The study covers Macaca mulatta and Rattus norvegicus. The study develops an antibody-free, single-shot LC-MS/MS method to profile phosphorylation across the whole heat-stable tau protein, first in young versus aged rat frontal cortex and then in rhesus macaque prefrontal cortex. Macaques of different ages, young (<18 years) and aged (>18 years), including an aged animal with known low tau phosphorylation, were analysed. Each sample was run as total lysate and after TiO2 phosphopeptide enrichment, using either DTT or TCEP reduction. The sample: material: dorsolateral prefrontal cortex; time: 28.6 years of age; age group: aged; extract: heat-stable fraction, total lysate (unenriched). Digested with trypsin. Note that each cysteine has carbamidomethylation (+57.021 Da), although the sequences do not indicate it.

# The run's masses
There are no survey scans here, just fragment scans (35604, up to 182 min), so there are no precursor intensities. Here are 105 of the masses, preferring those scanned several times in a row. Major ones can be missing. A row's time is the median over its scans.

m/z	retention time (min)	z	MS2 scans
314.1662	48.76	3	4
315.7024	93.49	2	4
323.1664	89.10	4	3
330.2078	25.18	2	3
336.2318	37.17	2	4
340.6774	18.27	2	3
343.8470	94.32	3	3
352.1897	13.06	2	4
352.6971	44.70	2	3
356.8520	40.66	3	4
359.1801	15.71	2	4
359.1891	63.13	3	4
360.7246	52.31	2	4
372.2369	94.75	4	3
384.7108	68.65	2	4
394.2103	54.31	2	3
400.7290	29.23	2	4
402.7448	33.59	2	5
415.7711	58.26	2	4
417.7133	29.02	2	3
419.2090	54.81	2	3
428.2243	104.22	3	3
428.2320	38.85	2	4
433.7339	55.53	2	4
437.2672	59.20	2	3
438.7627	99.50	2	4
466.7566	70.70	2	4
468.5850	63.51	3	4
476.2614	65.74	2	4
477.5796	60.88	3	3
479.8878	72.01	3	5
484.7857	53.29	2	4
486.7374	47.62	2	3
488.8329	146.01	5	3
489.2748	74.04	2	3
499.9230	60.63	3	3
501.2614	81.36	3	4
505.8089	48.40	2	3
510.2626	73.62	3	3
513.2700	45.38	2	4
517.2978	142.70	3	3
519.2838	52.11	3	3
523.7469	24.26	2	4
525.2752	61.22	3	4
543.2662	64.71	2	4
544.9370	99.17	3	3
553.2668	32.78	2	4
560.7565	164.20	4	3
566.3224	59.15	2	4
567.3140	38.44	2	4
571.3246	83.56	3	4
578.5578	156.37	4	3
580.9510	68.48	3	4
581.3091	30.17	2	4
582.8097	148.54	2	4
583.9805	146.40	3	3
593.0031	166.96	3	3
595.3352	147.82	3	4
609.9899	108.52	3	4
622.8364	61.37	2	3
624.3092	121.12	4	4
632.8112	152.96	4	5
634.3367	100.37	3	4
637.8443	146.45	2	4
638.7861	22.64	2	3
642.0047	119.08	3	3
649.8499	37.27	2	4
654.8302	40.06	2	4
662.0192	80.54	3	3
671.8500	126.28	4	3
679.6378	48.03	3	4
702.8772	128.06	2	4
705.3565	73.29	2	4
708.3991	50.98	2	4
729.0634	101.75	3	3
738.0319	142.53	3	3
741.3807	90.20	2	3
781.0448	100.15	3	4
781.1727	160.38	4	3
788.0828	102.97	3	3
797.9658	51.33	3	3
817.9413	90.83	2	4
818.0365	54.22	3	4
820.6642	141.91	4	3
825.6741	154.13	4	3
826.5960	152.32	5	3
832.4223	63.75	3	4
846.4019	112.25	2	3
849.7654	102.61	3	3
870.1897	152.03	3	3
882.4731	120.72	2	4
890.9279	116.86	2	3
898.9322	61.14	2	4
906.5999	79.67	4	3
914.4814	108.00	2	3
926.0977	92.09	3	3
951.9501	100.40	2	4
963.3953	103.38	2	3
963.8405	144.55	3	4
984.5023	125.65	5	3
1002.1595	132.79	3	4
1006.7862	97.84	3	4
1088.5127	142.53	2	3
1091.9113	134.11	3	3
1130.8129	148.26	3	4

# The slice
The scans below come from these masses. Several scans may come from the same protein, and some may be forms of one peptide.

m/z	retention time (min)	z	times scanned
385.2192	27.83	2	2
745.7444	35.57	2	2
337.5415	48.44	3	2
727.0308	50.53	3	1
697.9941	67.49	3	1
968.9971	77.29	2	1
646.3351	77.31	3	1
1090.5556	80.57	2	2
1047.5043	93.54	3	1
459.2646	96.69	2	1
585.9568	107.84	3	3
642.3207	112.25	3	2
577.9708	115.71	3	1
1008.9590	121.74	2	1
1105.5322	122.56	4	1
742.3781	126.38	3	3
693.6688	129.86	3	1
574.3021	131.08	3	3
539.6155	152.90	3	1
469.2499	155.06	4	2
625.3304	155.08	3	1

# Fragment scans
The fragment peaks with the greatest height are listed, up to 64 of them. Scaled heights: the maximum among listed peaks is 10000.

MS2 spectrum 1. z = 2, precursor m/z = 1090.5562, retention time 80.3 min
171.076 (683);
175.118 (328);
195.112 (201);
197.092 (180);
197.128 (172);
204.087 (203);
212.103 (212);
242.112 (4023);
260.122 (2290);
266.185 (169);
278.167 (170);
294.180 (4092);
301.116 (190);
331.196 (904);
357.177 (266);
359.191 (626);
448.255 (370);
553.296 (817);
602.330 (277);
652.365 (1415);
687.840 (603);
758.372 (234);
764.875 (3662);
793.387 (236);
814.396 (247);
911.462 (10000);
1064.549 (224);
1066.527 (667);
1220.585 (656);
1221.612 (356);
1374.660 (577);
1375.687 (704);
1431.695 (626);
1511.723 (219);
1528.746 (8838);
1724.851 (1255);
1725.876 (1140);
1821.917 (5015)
Peak assignments: none
Plausible peptides: none found

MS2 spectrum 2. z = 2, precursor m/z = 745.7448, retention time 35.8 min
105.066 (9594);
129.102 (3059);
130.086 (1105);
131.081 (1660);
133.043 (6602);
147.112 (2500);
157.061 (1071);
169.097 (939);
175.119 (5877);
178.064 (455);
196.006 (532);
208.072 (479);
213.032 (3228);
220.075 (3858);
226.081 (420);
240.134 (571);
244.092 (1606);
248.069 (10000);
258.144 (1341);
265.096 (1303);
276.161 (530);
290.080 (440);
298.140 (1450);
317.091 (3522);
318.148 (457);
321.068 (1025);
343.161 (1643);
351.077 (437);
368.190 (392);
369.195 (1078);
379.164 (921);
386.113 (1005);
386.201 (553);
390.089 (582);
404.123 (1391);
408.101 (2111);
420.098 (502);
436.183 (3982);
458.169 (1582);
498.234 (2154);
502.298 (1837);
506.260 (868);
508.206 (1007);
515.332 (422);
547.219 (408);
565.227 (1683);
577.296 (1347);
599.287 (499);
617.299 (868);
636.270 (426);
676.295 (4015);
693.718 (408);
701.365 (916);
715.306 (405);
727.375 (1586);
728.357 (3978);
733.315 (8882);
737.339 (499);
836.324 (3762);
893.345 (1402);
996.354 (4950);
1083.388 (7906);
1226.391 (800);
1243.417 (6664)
Peak assignments: none
Plausible peptides: none found

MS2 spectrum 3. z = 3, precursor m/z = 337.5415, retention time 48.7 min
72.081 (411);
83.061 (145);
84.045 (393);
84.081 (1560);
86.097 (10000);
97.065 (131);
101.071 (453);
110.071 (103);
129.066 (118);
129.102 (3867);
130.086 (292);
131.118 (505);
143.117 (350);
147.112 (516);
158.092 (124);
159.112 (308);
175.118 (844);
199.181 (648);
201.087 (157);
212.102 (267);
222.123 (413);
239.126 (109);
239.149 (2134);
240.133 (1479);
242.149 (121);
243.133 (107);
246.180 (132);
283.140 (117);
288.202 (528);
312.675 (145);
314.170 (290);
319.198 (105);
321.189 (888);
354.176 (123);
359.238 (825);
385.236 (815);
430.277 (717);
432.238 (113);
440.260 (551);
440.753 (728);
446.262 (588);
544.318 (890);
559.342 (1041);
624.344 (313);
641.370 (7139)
Peak assignments: y1 = 175.118 | y2 = 288.202 | y3 = 359.238 | y4 = 430.277 | y5 = 544.318 | y6 = 641.370 | y6++ = 321.189 | y7++ = 385.236 | b2 = 242.149 | y1-NH3 = 158.092 | y6-NH3 = 624.344 | y6-NH3++ = 312.675 | y8-NH3++ = 440.753 | int PN = 212.102 | int PNA = 283.140 | int PNAA = 354.176 | immonium Q-NH3 = 84.045 | immonium K-NH3 = 84.081 | immonium L/I = 86.097 | immonium Q = 101.071
Plausible peptides:
* LQKPNAAIR, probability 0.99

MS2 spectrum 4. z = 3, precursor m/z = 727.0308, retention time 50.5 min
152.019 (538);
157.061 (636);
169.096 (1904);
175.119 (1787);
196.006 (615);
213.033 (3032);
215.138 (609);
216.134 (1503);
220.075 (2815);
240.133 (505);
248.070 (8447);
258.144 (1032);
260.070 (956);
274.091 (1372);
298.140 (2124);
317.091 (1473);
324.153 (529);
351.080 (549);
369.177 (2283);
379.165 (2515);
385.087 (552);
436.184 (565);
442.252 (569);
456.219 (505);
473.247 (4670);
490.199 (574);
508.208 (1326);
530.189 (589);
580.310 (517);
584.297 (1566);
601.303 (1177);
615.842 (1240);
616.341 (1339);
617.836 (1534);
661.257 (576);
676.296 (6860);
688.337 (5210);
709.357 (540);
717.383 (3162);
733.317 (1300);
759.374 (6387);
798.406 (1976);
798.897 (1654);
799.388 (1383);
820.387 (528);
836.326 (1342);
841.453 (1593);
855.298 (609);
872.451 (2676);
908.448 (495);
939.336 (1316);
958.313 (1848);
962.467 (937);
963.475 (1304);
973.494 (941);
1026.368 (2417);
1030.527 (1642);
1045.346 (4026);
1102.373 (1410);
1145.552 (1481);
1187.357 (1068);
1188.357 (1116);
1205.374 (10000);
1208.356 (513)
Peak assignments: y1 = 175.119 | y4 = 473.247 | y5 = 601.303 | y6 = 688.337 | y7 = 759.374 | y8 = 872.451 | y10 = 1030.527 | b2 = 216.134 | b6 = 584.297 | y4-NH3 = 456.219 | int PAE = 298.140 | int PPE = 324.153 | int PAEA = 369.177
Plausible peptides:
* SKPAEAPPEQNGTLASQPNSR, probability 0.99

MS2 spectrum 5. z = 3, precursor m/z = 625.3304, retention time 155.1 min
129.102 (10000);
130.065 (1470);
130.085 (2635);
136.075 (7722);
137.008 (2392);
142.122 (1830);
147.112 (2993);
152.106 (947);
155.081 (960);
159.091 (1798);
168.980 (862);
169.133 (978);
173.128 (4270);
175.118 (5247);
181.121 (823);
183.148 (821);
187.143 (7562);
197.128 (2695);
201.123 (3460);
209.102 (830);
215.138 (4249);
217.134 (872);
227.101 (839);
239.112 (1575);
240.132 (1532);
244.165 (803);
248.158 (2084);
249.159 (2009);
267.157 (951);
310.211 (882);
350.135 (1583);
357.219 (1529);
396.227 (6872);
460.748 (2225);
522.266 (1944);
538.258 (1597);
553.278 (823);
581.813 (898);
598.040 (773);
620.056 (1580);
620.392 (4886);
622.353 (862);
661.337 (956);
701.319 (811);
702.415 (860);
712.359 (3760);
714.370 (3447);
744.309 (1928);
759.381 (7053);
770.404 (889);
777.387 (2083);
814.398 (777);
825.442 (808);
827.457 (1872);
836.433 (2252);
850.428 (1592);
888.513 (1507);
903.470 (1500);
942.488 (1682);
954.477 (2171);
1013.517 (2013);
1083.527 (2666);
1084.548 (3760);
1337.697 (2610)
Peak assignments: y1 = 175.118 | y4 = 522.266 | y6++ = 396.227 | y7++ = 460.748 | y9++ = 581.813 | y12++ = 759.381 | b2 = 201.123 | b3 = 357.219 | b6 = 712.359 | b7 = 825.442 | b8 = 954.477 | b9 = 1083.527 | b14++ = 850.428 | y5-NH3 = 661.337 | y7-NH3 = 903.470 | a2 = 173.128
Plausible peptides:
* SLRPEEIEELREAFR, probability 0.99

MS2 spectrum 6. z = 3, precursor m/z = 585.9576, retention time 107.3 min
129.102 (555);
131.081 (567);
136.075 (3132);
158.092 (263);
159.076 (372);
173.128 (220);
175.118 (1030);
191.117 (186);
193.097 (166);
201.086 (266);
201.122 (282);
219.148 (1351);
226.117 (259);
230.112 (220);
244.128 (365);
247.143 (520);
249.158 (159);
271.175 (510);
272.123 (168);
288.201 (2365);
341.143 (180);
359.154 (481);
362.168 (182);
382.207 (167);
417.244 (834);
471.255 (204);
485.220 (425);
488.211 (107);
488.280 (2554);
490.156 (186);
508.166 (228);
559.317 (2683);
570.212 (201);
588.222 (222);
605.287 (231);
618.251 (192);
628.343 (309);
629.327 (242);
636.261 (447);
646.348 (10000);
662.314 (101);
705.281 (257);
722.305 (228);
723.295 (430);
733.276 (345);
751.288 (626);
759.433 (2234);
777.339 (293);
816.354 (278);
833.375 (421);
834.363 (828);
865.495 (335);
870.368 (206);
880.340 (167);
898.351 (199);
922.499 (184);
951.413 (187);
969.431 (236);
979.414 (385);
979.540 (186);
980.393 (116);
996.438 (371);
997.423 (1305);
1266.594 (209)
Peak assignments: y1 = 175.118 | y2 = 288.201 | y3 = 417.244 | y4 = 488.280 | y5 = 559.317 | y6 = 646.348 | y7 = 759.433 | y8 = 922.499 | b2 = 247.143 | b3 = 362.168 | b5 = 605.287 | b6 = 662.314 | b8 = 833.375 | b9 = 996.438 | y1-NH3 = 158.092 | y2-NH3 = 271.175 | y4-NH3 = 471.255 | y6-H2O = 628.343 | y6-NH3 = 629.327 | b8-NH3 = 816.354 | b9-NH3 = 979.414 | a2 = 219.148 | int SA-CO = 131.081 | int SA = 159.076 | int IS-CO = 173.128 | int AE = 201.086 | int IS = 201.122 | int SAA = 230.112 | int DK = 244.128 | int AAE = 272.123 | int DKD = 359.154 | immonium Y = 136.075
Plausible peptides:
* VFDKDGNGYISAAELR with an M+1 precursor, probability 0.90

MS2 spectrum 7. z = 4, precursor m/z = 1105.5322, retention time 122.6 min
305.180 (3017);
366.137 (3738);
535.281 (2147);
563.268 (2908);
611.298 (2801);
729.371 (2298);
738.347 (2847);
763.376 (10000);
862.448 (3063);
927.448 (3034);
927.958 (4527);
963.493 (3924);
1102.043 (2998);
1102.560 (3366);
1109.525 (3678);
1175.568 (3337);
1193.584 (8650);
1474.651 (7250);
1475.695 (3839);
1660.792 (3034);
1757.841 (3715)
Peak assignments: none
Plausible peptides: no confident match

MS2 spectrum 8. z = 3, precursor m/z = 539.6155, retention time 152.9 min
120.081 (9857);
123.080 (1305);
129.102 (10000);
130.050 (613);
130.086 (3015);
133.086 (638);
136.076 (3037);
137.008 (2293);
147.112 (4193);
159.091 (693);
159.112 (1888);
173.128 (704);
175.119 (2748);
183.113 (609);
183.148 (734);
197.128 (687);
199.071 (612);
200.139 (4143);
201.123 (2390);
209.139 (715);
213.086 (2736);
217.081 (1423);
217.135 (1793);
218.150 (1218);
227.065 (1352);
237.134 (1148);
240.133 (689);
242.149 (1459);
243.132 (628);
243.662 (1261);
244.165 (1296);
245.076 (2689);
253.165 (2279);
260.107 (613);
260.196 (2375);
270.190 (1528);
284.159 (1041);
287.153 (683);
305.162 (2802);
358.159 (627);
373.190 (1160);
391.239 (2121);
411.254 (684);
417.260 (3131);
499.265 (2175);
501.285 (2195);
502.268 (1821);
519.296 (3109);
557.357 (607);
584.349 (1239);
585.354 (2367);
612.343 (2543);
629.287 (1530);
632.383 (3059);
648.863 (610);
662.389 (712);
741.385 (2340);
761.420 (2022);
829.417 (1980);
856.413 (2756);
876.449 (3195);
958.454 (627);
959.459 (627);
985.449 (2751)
Peak assignments: y1 = 147.112 | y2 = 260.196 | y3 = 391.239 | y4 = 519.296 | y5 = 632.383 | y6 = 761.420 | y7 = 876.449 | b4 = 499.265 | b5 = 612.343 | b6 = 741.385 | b7 = 856.413 | b8 = 985.449 | y1-H2O = 129.102 | y1-NH3 = 130.086 | y4-H2O = 501.285 | y4-NH3 = 502.268 | a2 = 200.139 | a5 = 584.349 | int DLE = 358.159 | int IQM = 373.190
Plausible peptides:
* NIRDLEDEIQMLK, probability 0.99

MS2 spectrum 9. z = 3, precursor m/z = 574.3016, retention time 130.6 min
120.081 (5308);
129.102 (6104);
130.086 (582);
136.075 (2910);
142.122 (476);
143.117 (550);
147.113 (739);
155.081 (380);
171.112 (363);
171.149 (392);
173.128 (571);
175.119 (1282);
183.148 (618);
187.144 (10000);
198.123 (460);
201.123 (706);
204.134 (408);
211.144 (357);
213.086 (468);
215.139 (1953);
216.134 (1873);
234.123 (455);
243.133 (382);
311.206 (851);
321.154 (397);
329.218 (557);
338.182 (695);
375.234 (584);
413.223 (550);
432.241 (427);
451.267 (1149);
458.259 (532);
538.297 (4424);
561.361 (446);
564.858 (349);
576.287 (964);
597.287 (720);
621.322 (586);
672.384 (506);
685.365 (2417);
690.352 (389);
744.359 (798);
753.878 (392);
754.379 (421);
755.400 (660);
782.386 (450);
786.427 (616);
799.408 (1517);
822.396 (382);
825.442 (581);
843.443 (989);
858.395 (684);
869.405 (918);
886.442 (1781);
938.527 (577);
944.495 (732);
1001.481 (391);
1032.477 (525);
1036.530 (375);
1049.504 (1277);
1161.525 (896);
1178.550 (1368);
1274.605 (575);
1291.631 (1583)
Peak assignments: y2 = 338.182 | y3 = 451.267 | y4 = 538.297 | y5 = 685.365 | y6 = 799.408 | y7 = 886.442 | y8 = 1049.504 | y9 = 1178.550 | y10 = 1291.631 | y12++ = 753.878 | b2 = 215.139 | b9 = 1036.530 | y2-NH3 = 321.154 | y6-NH3 = 782.386 | y7-NH3 = 869.405 | y8-NH3 = 1032.477 | y9-NH3 = 1161.525 | y10-NH3 = 1274.605 | a2 = 187.144 | int IS-CO = 173.128 | int SK-H2O = 198.123 | int IS = 201.123 | int SK = 216.134 | int LE = 243.133 | int ISK-H2O = 311.206 | int ISK = 329.218 | int SKLE = 458.259 | immonium F = 120.081 | immonium Y = 136.075 | y12++ M+1 = 754.379
Plausible peptides:
* TISKLEYSNFSIRY, probability 0.99

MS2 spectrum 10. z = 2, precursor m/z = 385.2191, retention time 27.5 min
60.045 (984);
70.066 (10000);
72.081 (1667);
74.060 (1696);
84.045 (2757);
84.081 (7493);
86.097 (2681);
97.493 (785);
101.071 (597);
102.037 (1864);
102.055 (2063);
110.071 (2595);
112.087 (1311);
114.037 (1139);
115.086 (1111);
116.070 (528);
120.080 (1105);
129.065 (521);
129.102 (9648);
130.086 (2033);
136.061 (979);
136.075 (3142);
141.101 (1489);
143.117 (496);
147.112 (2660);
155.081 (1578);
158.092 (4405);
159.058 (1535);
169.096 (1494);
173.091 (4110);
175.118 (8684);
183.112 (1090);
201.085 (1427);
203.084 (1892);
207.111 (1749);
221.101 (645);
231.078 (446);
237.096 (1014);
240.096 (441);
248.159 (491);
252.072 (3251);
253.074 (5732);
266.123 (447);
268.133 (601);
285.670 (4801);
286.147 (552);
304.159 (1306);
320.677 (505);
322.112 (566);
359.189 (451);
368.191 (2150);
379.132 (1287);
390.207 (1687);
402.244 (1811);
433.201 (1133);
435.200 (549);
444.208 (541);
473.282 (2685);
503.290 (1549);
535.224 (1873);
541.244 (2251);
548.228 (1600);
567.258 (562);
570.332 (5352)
Peak assignments: none
Plausible peptides: none found

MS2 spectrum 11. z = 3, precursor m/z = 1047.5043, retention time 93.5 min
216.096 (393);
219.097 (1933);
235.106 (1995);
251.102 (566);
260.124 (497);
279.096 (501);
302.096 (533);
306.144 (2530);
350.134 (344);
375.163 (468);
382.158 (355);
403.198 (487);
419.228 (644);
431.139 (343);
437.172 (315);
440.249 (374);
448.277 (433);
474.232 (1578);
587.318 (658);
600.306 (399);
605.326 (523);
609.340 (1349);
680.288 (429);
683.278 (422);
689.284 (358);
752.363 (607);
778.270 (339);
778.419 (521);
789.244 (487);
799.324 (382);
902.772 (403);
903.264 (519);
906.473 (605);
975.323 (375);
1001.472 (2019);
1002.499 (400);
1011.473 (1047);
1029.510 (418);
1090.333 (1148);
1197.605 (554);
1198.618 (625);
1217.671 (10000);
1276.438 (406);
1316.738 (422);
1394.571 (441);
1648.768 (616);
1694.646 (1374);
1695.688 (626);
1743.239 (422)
Peak assignments: y8 = 778.419 | y9 = 906.473 | y12 = 1217.671 | y12++ = 609.340 | y13 = 1316.738 | b3 = 260.124 | b11 = 1029.510 | b13 = 1197.605 | b11-H2O = 1011.473 | int PTIQ = 440.249 | b13 M+1 = 1198.618
Plausible peptides:
* SATPATDGRATPATEES[Phospho]TVPTIQSSATLATK, probability 0.25
* SATPATDGRAT[Phospho]PATEESTVPTIQSSATLATK, probability 0.15
* SATPATDGRATPAT[Phospho]EESTVPTIQSSATLATK, probability 0.10
* SATPATDGRATPATEEST[Phospho]VPTIQSSATLATK, probability 0.05
The fragments leave the site open.

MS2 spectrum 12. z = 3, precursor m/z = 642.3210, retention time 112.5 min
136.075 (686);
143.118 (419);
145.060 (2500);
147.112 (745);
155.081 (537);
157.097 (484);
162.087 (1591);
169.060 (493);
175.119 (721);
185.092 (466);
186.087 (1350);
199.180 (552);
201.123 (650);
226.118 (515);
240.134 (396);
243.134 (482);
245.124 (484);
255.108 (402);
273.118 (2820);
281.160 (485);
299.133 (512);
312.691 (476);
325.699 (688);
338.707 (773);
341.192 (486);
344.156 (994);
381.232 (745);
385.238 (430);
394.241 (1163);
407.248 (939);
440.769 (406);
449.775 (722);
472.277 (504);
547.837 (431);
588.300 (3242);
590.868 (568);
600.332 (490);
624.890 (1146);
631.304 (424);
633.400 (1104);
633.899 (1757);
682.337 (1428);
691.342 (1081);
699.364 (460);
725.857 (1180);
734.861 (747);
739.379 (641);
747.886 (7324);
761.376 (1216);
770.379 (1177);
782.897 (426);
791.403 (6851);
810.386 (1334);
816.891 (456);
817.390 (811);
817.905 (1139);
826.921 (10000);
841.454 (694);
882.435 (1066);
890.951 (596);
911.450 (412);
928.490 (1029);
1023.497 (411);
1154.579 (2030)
Peak assignments: y5 = 588.300 | y7 = 841.454 | y8 = 928.490 | y10 = 1154.579 | y12++ = 699.364 | y13++ = 747.886 | y14++ = 791.403 | y15++ = 826.921 | y16++ = 890.951 | b2 = 145.060 | b3 = 273.118 | b4 = 344.156 | y13-NH3++ = 739.379 | y16-NH3++ = 882.435 | b3-H2O = 255.108 | a3 = 245.124 | int SP-CO = 157.097 | int SP = 185.092 | int GQ = 186.087 | int PSR = 341.192
Plausible peptides:
* SGQASPSRPESPRPPFDL, probability 0.99

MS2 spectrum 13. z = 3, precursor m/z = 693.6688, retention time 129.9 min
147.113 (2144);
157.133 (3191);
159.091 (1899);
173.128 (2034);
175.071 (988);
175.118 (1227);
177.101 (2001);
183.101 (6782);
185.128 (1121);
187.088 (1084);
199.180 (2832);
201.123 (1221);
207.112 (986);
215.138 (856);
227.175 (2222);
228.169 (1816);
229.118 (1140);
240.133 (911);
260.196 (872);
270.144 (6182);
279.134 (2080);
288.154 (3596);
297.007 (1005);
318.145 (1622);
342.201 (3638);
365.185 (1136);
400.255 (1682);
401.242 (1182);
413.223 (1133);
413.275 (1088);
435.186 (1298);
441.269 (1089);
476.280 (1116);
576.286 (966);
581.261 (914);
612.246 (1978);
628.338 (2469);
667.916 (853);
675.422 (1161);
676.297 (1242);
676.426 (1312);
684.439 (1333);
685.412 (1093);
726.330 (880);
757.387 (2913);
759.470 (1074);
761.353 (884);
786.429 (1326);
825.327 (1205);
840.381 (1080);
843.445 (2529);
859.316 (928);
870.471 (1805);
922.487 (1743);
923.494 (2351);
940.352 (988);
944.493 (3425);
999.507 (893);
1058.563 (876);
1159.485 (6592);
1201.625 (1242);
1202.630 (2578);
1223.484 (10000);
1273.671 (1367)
Peak assignments: y1 = 147.113 | y3 = 365.185 | y5 = 581.261 | y7 = 825.327 | y8 = 940.352 | y10 = 1223.484 | y10++ = 612.246 | y11++ = 676.297 | b2 = 175.071 | b3 = 288.154 | b4 = 401.242 | y2-NH3 = 201.123 | y10-CH4SO = 1159.485 | b3-H2O = 270.144 | int LLD = 342.201 | int LLDV = 441.269 | immonium W = 159.091
Plausible peptides:
* SSILLDVKPWDDETDM[Oxidation]AK, probability 0.99

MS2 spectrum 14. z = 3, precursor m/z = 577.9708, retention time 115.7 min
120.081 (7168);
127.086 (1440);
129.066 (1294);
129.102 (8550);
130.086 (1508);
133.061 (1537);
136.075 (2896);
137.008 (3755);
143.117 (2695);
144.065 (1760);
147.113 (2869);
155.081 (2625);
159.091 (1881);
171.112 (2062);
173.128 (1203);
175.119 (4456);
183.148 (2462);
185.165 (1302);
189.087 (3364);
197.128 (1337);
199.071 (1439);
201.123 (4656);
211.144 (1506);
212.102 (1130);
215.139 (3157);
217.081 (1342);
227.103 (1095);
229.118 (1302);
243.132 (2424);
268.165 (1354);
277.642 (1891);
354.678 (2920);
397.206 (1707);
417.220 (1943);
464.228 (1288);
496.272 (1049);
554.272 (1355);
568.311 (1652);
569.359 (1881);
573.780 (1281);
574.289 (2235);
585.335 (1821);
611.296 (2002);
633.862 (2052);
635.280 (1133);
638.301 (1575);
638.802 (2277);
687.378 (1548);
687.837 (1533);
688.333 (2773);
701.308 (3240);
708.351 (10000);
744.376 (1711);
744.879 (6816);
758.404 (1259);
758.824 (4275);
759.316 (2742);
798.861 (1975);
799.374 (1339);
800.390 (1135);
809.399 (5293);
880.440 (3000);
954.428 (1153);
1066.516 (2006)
Peak assignments: y1 = 175.119 | y4 = 417.220 | y5 = 554.272 | y5++ = 277.642 | y6 = 611.296 | y7 = 708.351 | y7++ = 354.678 | y8 = 809.399 | y9 = 880.440 | y10 = 1066.516 | b2 = 171.112 | b3 = 268.165 | y11-H2O++ = 574.289 | a2 = 143.117 | int GPG = 212.102 | int PGLE = 397.206 | int PGLEV = 496.272 | immonium W = 159.091
Plausible peptides:
* LGPGLEVWATPGHGGQR, probability 0.99

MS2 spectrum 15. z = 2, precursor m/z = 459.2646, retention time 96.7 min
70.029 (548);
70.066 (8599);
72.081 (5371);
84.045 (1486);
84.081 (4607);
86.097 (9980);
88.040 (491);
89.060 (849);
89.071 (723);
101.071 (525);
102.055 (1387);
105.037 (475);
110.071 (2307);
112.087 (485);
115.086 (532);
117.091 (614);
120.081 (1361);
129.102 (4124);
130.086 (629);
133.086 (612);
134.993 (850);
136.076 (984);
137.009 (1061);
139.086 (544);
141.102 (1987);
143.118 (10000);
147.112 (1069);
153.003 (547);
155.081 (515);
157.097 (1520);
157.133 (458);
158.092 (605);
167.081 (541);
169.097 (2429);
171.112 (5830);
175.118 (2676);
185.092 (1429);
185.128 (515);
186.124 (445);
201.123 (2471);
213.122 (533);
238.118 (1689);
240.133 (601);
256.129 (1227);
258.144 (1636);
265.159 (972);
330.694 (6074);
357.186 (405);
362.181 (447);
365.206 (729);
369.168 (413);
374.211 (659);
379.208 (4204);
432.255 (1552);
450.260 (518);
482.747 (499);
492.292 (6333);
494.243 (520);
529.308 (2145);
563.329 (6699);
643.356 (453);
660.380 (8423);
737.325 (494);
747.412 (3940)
Peak assignments: y1 = 175.118 | y3 = 379.208 | y4 = 492.292 | y5 = 563.329 | y6 = 660.380 | y6++ = 330.694 | y7 = 747.412 | y7++ = 374.211 | b2 = 171.112 | b3 = 258.144 | y1-NH3 = 158.092 | y3-NH3 = 362.181 | y6-NH3 = 643.356 | y7-H2O++ = 365.206 | b3-H2O = 240.133 | a2 = 143.118 | precursor-H2O++ = 450.260 | int PA-CO = 141.102 | int SP-CO = 157.097 | int AL-CO = 157.133 | int SP-H2O = 167.081 | int PA = 169.097 | int SP = 185.092 | int AL = 185.128 | int LS = 201.123 | int SPA-H2O = 238.118 | int SPA = 256.129 | immonium P = 70.066 | immonium L/I = 86.097 | immonium R-NH3 = 112.087 | immonium F = 120.081
Plausible peptides:
* GLSPALGFR, probability 0.99

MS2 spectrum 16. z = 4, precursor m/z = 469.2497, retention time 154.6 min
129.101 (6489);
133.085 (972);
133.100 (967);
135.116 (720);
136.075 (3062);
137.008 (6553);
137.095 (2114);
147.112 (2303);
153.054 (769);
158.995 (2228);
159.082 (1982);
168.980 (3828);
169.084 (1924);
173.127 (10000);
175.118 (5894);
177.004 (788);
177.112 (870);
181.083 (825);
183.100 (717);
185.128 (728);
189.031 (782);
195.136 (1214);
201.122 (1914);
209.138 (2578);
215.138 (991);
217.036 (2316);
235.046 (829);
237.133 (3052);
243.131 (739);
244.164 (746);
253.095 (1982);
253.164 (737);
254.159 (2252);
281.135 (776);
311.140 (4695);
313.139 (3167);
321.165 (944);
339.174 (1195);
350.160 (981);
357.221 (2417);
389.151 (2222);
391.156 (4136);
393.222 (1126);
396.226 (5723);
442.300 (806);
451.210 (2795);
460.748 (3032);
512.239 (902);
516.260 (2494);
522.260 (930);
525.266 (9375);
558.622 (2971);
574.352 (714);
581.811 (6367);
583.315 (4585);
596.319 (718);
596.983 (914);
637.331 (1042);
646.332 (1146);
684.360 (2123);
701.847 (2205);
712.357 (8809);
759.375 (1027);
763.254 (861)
Same neutral mass as scan 5, in a different charge state. Recurring here: scan 5's b3, b6, y1, y4, y6++, y7++, y9++ and y12++.
Peak assignments: y1 = 175.118 | y3 = 393.222 | y4 = 522.260 | y6++ = 396.226 | y7++ = 460.748 | y8++ = 525.266 | y9++ = 581.811 | y10++ = 646.332 | y12++ = 759.375 | y13+++ = 558.622 | y14+++ = 596.319 | b2 = 201.122 | b3 = 357.221 | b5 = 583.315 | b6 = 712.357 | y8-H2O++ = 516.260 | y10-H2O++ = 637.331 | y11-H2O++ = 701.847 | a2 = 173.127 | a6 = 684.360 | int EI-CO = 215.138 | int EI = 243.131 | int RP = 254.159
Plausible peptides:
* SLRPEEIEELREAFR, probability 0.99

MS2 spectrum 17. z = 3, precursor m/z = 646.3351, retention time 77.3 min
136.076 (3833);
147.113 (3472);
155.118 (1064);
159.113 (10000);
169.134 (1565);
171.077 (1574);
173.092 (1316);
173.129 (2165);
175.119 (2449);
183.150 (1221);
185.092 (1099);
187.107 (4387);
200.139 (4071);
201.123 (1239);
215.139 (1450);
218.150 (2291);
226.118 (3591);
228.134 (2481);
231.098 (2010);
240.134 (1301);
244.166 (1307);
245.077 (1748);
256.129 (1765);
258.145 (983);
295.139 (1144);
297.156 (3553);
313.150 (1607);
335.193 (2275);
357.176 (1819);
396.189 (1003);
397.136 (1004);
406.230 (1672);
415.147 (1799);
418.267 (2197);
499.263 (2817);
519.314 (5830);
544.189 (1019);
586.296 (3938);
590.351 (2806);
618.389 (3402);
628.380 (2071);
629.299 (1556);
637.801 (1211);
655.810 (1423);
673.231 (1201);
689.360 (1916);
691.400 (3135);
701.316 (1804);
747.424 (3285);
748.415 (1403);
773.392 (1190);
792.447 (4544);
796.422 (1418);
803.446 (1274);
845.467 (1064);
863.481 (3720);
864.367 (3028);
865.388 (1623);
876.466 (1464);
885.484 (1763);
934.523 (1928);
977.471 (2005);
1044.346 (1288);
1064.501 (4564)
Peak assignments: y1 = 147.113 | y3 = 335.193 | y4 = 406.230 | y5 = 519.314 | y6 = 590.351 | y7 = 691.400 | y8 = 792.447 | y9 = 863.481 | y10 = 934.523 | b2 = 187.107 | y9-H2O = 845.467 | y17-NH3++ = 773.392 | b3-H2O = 256.129 | b4-H2O = 357.176 | a2 = 159.113 | int PQS-H2O = 295.139 | int PQS = 313.150
Plausible peptides:
* SVSTPQSTGSAAATTALASTK, probability 0.99

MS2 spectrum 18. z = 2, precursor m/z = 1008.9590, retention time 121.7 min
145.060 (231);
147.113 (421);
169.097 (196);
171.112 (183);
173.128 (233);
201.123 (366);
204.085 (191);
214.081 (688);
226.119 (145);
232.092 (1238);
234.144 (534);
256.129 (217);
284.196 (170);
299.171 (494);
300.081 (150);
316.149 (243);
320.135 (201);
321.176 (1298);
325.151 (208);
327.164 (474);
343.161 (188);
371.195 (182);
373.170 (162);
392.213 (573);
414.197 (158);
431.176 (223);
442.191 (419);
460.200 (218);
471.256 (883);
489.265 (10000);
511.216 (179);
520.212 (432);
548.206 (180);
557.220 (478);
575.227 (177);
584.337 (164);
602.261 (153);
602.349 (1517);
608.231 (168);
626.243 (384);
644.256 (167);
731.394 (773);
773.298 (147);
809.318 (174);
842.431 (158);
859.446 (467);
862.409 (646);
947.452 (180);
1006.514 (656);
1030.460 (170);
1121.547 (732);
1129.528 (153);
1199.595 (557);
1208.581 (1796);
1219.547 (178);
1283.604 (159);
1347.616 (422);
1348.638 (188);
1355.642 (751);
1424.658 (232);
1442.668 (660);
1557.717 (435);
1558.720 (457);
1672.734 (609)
Peak assignments: y1 = 147.113 | y2 = 234.144 | y3 = 321.176 | y4 = 392.213 | y5 = 489.265 | y6 = 602.349 | y7 = 731.394 | y8 = 859.446 | y9 = 1006.514 | y10 = 1121.547 | y11 = 1208.581 | y12 = 1355.642 | y13 = 1442.668 | y14 = 1557.717 | y15 = 1672.734 | b2 = 145.060 | b3 = 232.092 | b5 = 460.200 | b6 = 575.227 | b8 = 809.318 | y5-H2O = 471.256 | y6-H2O = 584.337 | y8-NH3 = 842.431 | y13-H2O = 1424.658 | b3-H2O = 214.081 | b4-H2O = 327.164 | b5-H2O = 442.191 | b6-H2O = 557.220 | b7-H2O = 644.256 | int PA = 169.097 | int SL-CO = 173.128 | int SL = 201.123 | int PAS = 256.129 | int SLD = 316.149 | int PASS = 343.161 | int GSLD = 373.170 | int SLDD = 431.176 | y14 M+1 = 1558.720
Plausible peptides:
* SGSLDDSFSDFQELPASSK, probability 0.99

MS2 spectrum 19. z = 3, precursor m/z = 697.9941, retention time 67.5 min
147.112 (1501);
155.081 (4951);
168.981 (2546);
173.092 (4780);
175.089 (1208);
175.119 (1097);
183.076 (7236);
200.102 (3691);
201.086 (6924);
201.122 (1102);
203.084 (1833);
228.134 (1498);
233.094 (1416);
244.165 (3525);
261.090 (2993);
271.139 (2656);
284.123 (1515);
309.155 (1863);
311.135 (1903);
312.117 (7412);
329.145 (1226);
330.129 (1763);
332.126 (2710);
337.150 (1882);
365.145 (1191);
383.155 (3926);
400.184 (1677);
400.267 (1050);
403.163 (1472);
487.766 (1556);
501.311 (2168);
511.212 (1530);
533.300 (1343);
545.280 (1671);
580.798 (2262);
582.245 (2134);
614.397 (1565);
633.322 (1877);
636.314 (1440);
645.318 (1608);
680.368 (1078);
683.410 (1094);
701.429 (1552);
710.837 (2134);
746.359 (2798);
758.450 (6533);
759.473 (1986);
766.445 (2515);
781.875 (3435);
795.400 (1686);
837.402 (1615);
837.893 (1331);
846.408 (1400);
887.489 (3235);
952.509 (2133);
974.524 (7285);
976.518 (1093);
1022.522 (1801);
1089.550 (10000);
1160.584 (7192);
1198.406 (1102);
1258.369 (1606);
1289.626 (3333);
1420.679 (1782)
Peak assignments: y1 = 175.119 | y12 = 1420.679 | y13++ = 746.359 | y15++ = 846.408 | b2 = 201.086 | b3 = 330.129 | y15-H2O++ = 837.402 | y15-NH3++ = 837.893 | b2-H2O = 183.076 | b3-H2O = 312.117 | b4-H2O = 383.155 | a2 = 173.092 | int MEA = 332.126
Plausible peptides:
* AEEAAEAELMEAWASTARR, probability 0.85

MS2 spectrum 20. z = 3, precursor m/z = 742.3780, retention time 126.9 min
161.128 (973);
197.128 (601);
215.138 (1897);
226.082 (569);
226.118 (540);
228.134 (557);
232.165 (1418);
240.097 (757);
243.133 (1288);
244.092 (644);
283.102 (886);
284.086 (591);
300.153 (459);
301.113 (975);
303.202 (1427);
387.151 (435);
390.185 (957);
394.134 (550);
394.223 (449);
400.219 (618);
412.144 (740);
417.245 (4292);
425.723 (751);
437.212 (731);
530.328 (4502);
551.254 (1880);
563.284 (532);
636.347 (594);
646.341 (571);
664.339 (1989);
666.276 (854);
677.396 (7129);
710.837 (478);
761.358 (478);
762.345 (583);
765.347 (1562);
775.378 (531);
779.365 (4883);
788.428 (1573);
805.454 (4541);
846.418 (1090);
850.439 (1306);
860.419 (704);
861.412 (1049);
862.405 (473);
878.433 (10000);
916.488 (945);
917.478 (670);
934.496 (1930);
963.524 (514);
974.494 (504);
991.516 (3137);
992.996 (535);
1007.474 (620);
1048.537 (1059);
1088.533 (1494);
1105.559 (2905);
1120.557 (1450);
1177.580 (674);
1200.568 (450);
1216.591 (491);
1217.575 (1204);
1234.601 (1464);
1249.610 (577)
Peak assignments: none
Plausible peptides: no reliable match

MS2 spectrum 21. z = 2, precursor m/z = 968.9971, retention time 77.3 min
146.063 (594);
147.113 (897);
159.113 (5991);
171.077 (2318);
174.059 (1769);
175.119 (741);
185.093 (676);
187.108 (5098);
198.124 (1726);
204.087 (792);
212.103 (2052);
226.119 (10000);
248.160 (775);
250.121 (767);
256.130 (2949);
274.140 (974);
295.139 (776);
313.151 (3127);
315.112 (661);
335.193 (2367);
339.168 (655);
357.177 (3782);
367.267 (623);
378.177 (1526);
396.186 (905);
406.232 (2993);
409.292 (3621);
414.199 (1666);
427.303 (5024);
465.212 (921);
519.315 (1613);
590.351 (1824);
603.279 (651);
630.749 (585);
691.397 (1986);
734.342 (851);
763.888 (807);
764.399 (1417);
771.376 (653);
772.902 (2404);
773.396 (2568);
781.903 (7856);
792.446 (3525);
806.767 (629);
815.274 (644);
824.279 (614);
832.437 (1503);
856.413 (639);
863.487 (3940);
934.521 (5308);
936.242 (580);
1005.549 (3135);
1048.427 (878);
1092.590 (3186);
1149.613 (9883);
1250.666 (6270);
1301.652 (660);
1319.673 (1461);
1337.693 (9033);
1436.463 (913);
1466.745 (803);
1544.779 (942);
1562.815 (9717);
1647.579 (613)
Same neutral mass as scan 17, in a different charge state and at about the same time. Recurring here: scan 17's y3, y4, y5, y6, y7, y8, y9 and y10.
Peak assignments: y1 = 147.113 | y2 = 248.160 | y3 = 335.193 | y4 = 406.232 | y5 = 519.315 | y6 = 590.351 | y7 = 691.397 | y8 = 792.446 | y9 = 863.487 | y10 = 934.521 | y11 = 1005.549 | y12 = 1092.590 | y13 = 1149.613 | y14 = 1250.666 | y15 = 1337.693 | y17 = 1562.815 | y17++ = 781.903 | y18++ = 832.437 | b2 = 187.108 | b3 = 274.140 | y15-H2O = 1319.673 | y17-H2O = 1544.779 | y17-H2O++ = 772.902 | y17-NH3++ = 773.396 | b3-H2O = 256.130 | b4-H2O = 357.177 | a2 = 159.113 | int PQ-CO = 198.124 | int PQ = 226.119 | int PQS-H2O = 295.139 | int PQS = 313.151 | int STPQ = 414.199
Plausible peptides:
* SVSTPQSTGSAAATTALASTK, probability 0.99

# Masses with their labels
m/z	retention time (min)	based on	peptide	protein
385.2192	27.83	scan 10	unknown	-
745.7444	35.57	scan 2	unknown	-
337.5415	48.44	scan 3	LQKPNAAIR	STI1 domain-containing protein (G7N3X8)
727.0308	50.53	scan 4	SKPAEAPPEQNGTLASQPNSR	Synaptosomal-associated protein 29 (A0A8J8XR51)
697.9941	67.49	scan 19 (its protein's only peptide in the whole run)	AEEAAEAELMEAWASTARR	Pnma8a (rests on one peptide)
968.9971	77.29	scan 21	SVSTPQSTGSAAATTALASTK	SYNRG
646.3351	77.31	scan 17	SVSTPQSTGSAAATTALASTK	SYNRG
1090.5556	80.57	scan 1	unknown	-
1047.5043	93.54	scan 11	SATPATDGRATPATEES[Phospho]TVPTIQSSATLATK (only a guess)	CAMKV, if the peptide is right
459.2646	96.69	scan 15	GLSPALGFR	CABP1
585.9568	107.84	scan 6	VFDKDGNGYISAAELR with an M+1 precursor	Calm1
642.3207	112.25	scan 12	SGQASPSRPESPRPPFDL	Dnm1
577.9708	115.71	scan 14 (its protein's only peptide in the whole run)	LGPGLEVWATPGHGGQR	MBLAC1 (rests on one peptide)
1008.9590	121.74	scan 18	SGSLDDSFSDFQELPASSK	SYNRG
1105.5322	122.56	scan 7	unknown	-
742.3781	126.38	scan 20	unknown	-
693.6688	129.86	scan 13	SSILLDVKPWDDETDM[Oxidation]AK	EEF1B2
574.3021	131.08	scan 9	TISKLEYSNFSIRY	ACYP2
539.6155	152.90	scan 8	NIRDLEDEIQMLK	ERC2
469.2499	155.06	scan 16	SLRPEEIEELREAFR	CABP1
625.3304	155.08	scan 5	SLRPEEIEELREAFR	CABP1

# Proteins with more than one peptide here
- Scans 5, 15 and 16: 2 peptides of Calcium binding protein 1 (CABP1, A0A5F7ZK70). These scans cover residues 174-182 and 281-295 of its 708 residues.
- Scans 17, 18 and 21: 2 peptides of Synergin gamma (SYNRG, H9Z4W9). These scans cover residues 389-407 and 564-584 of its 1236 residues.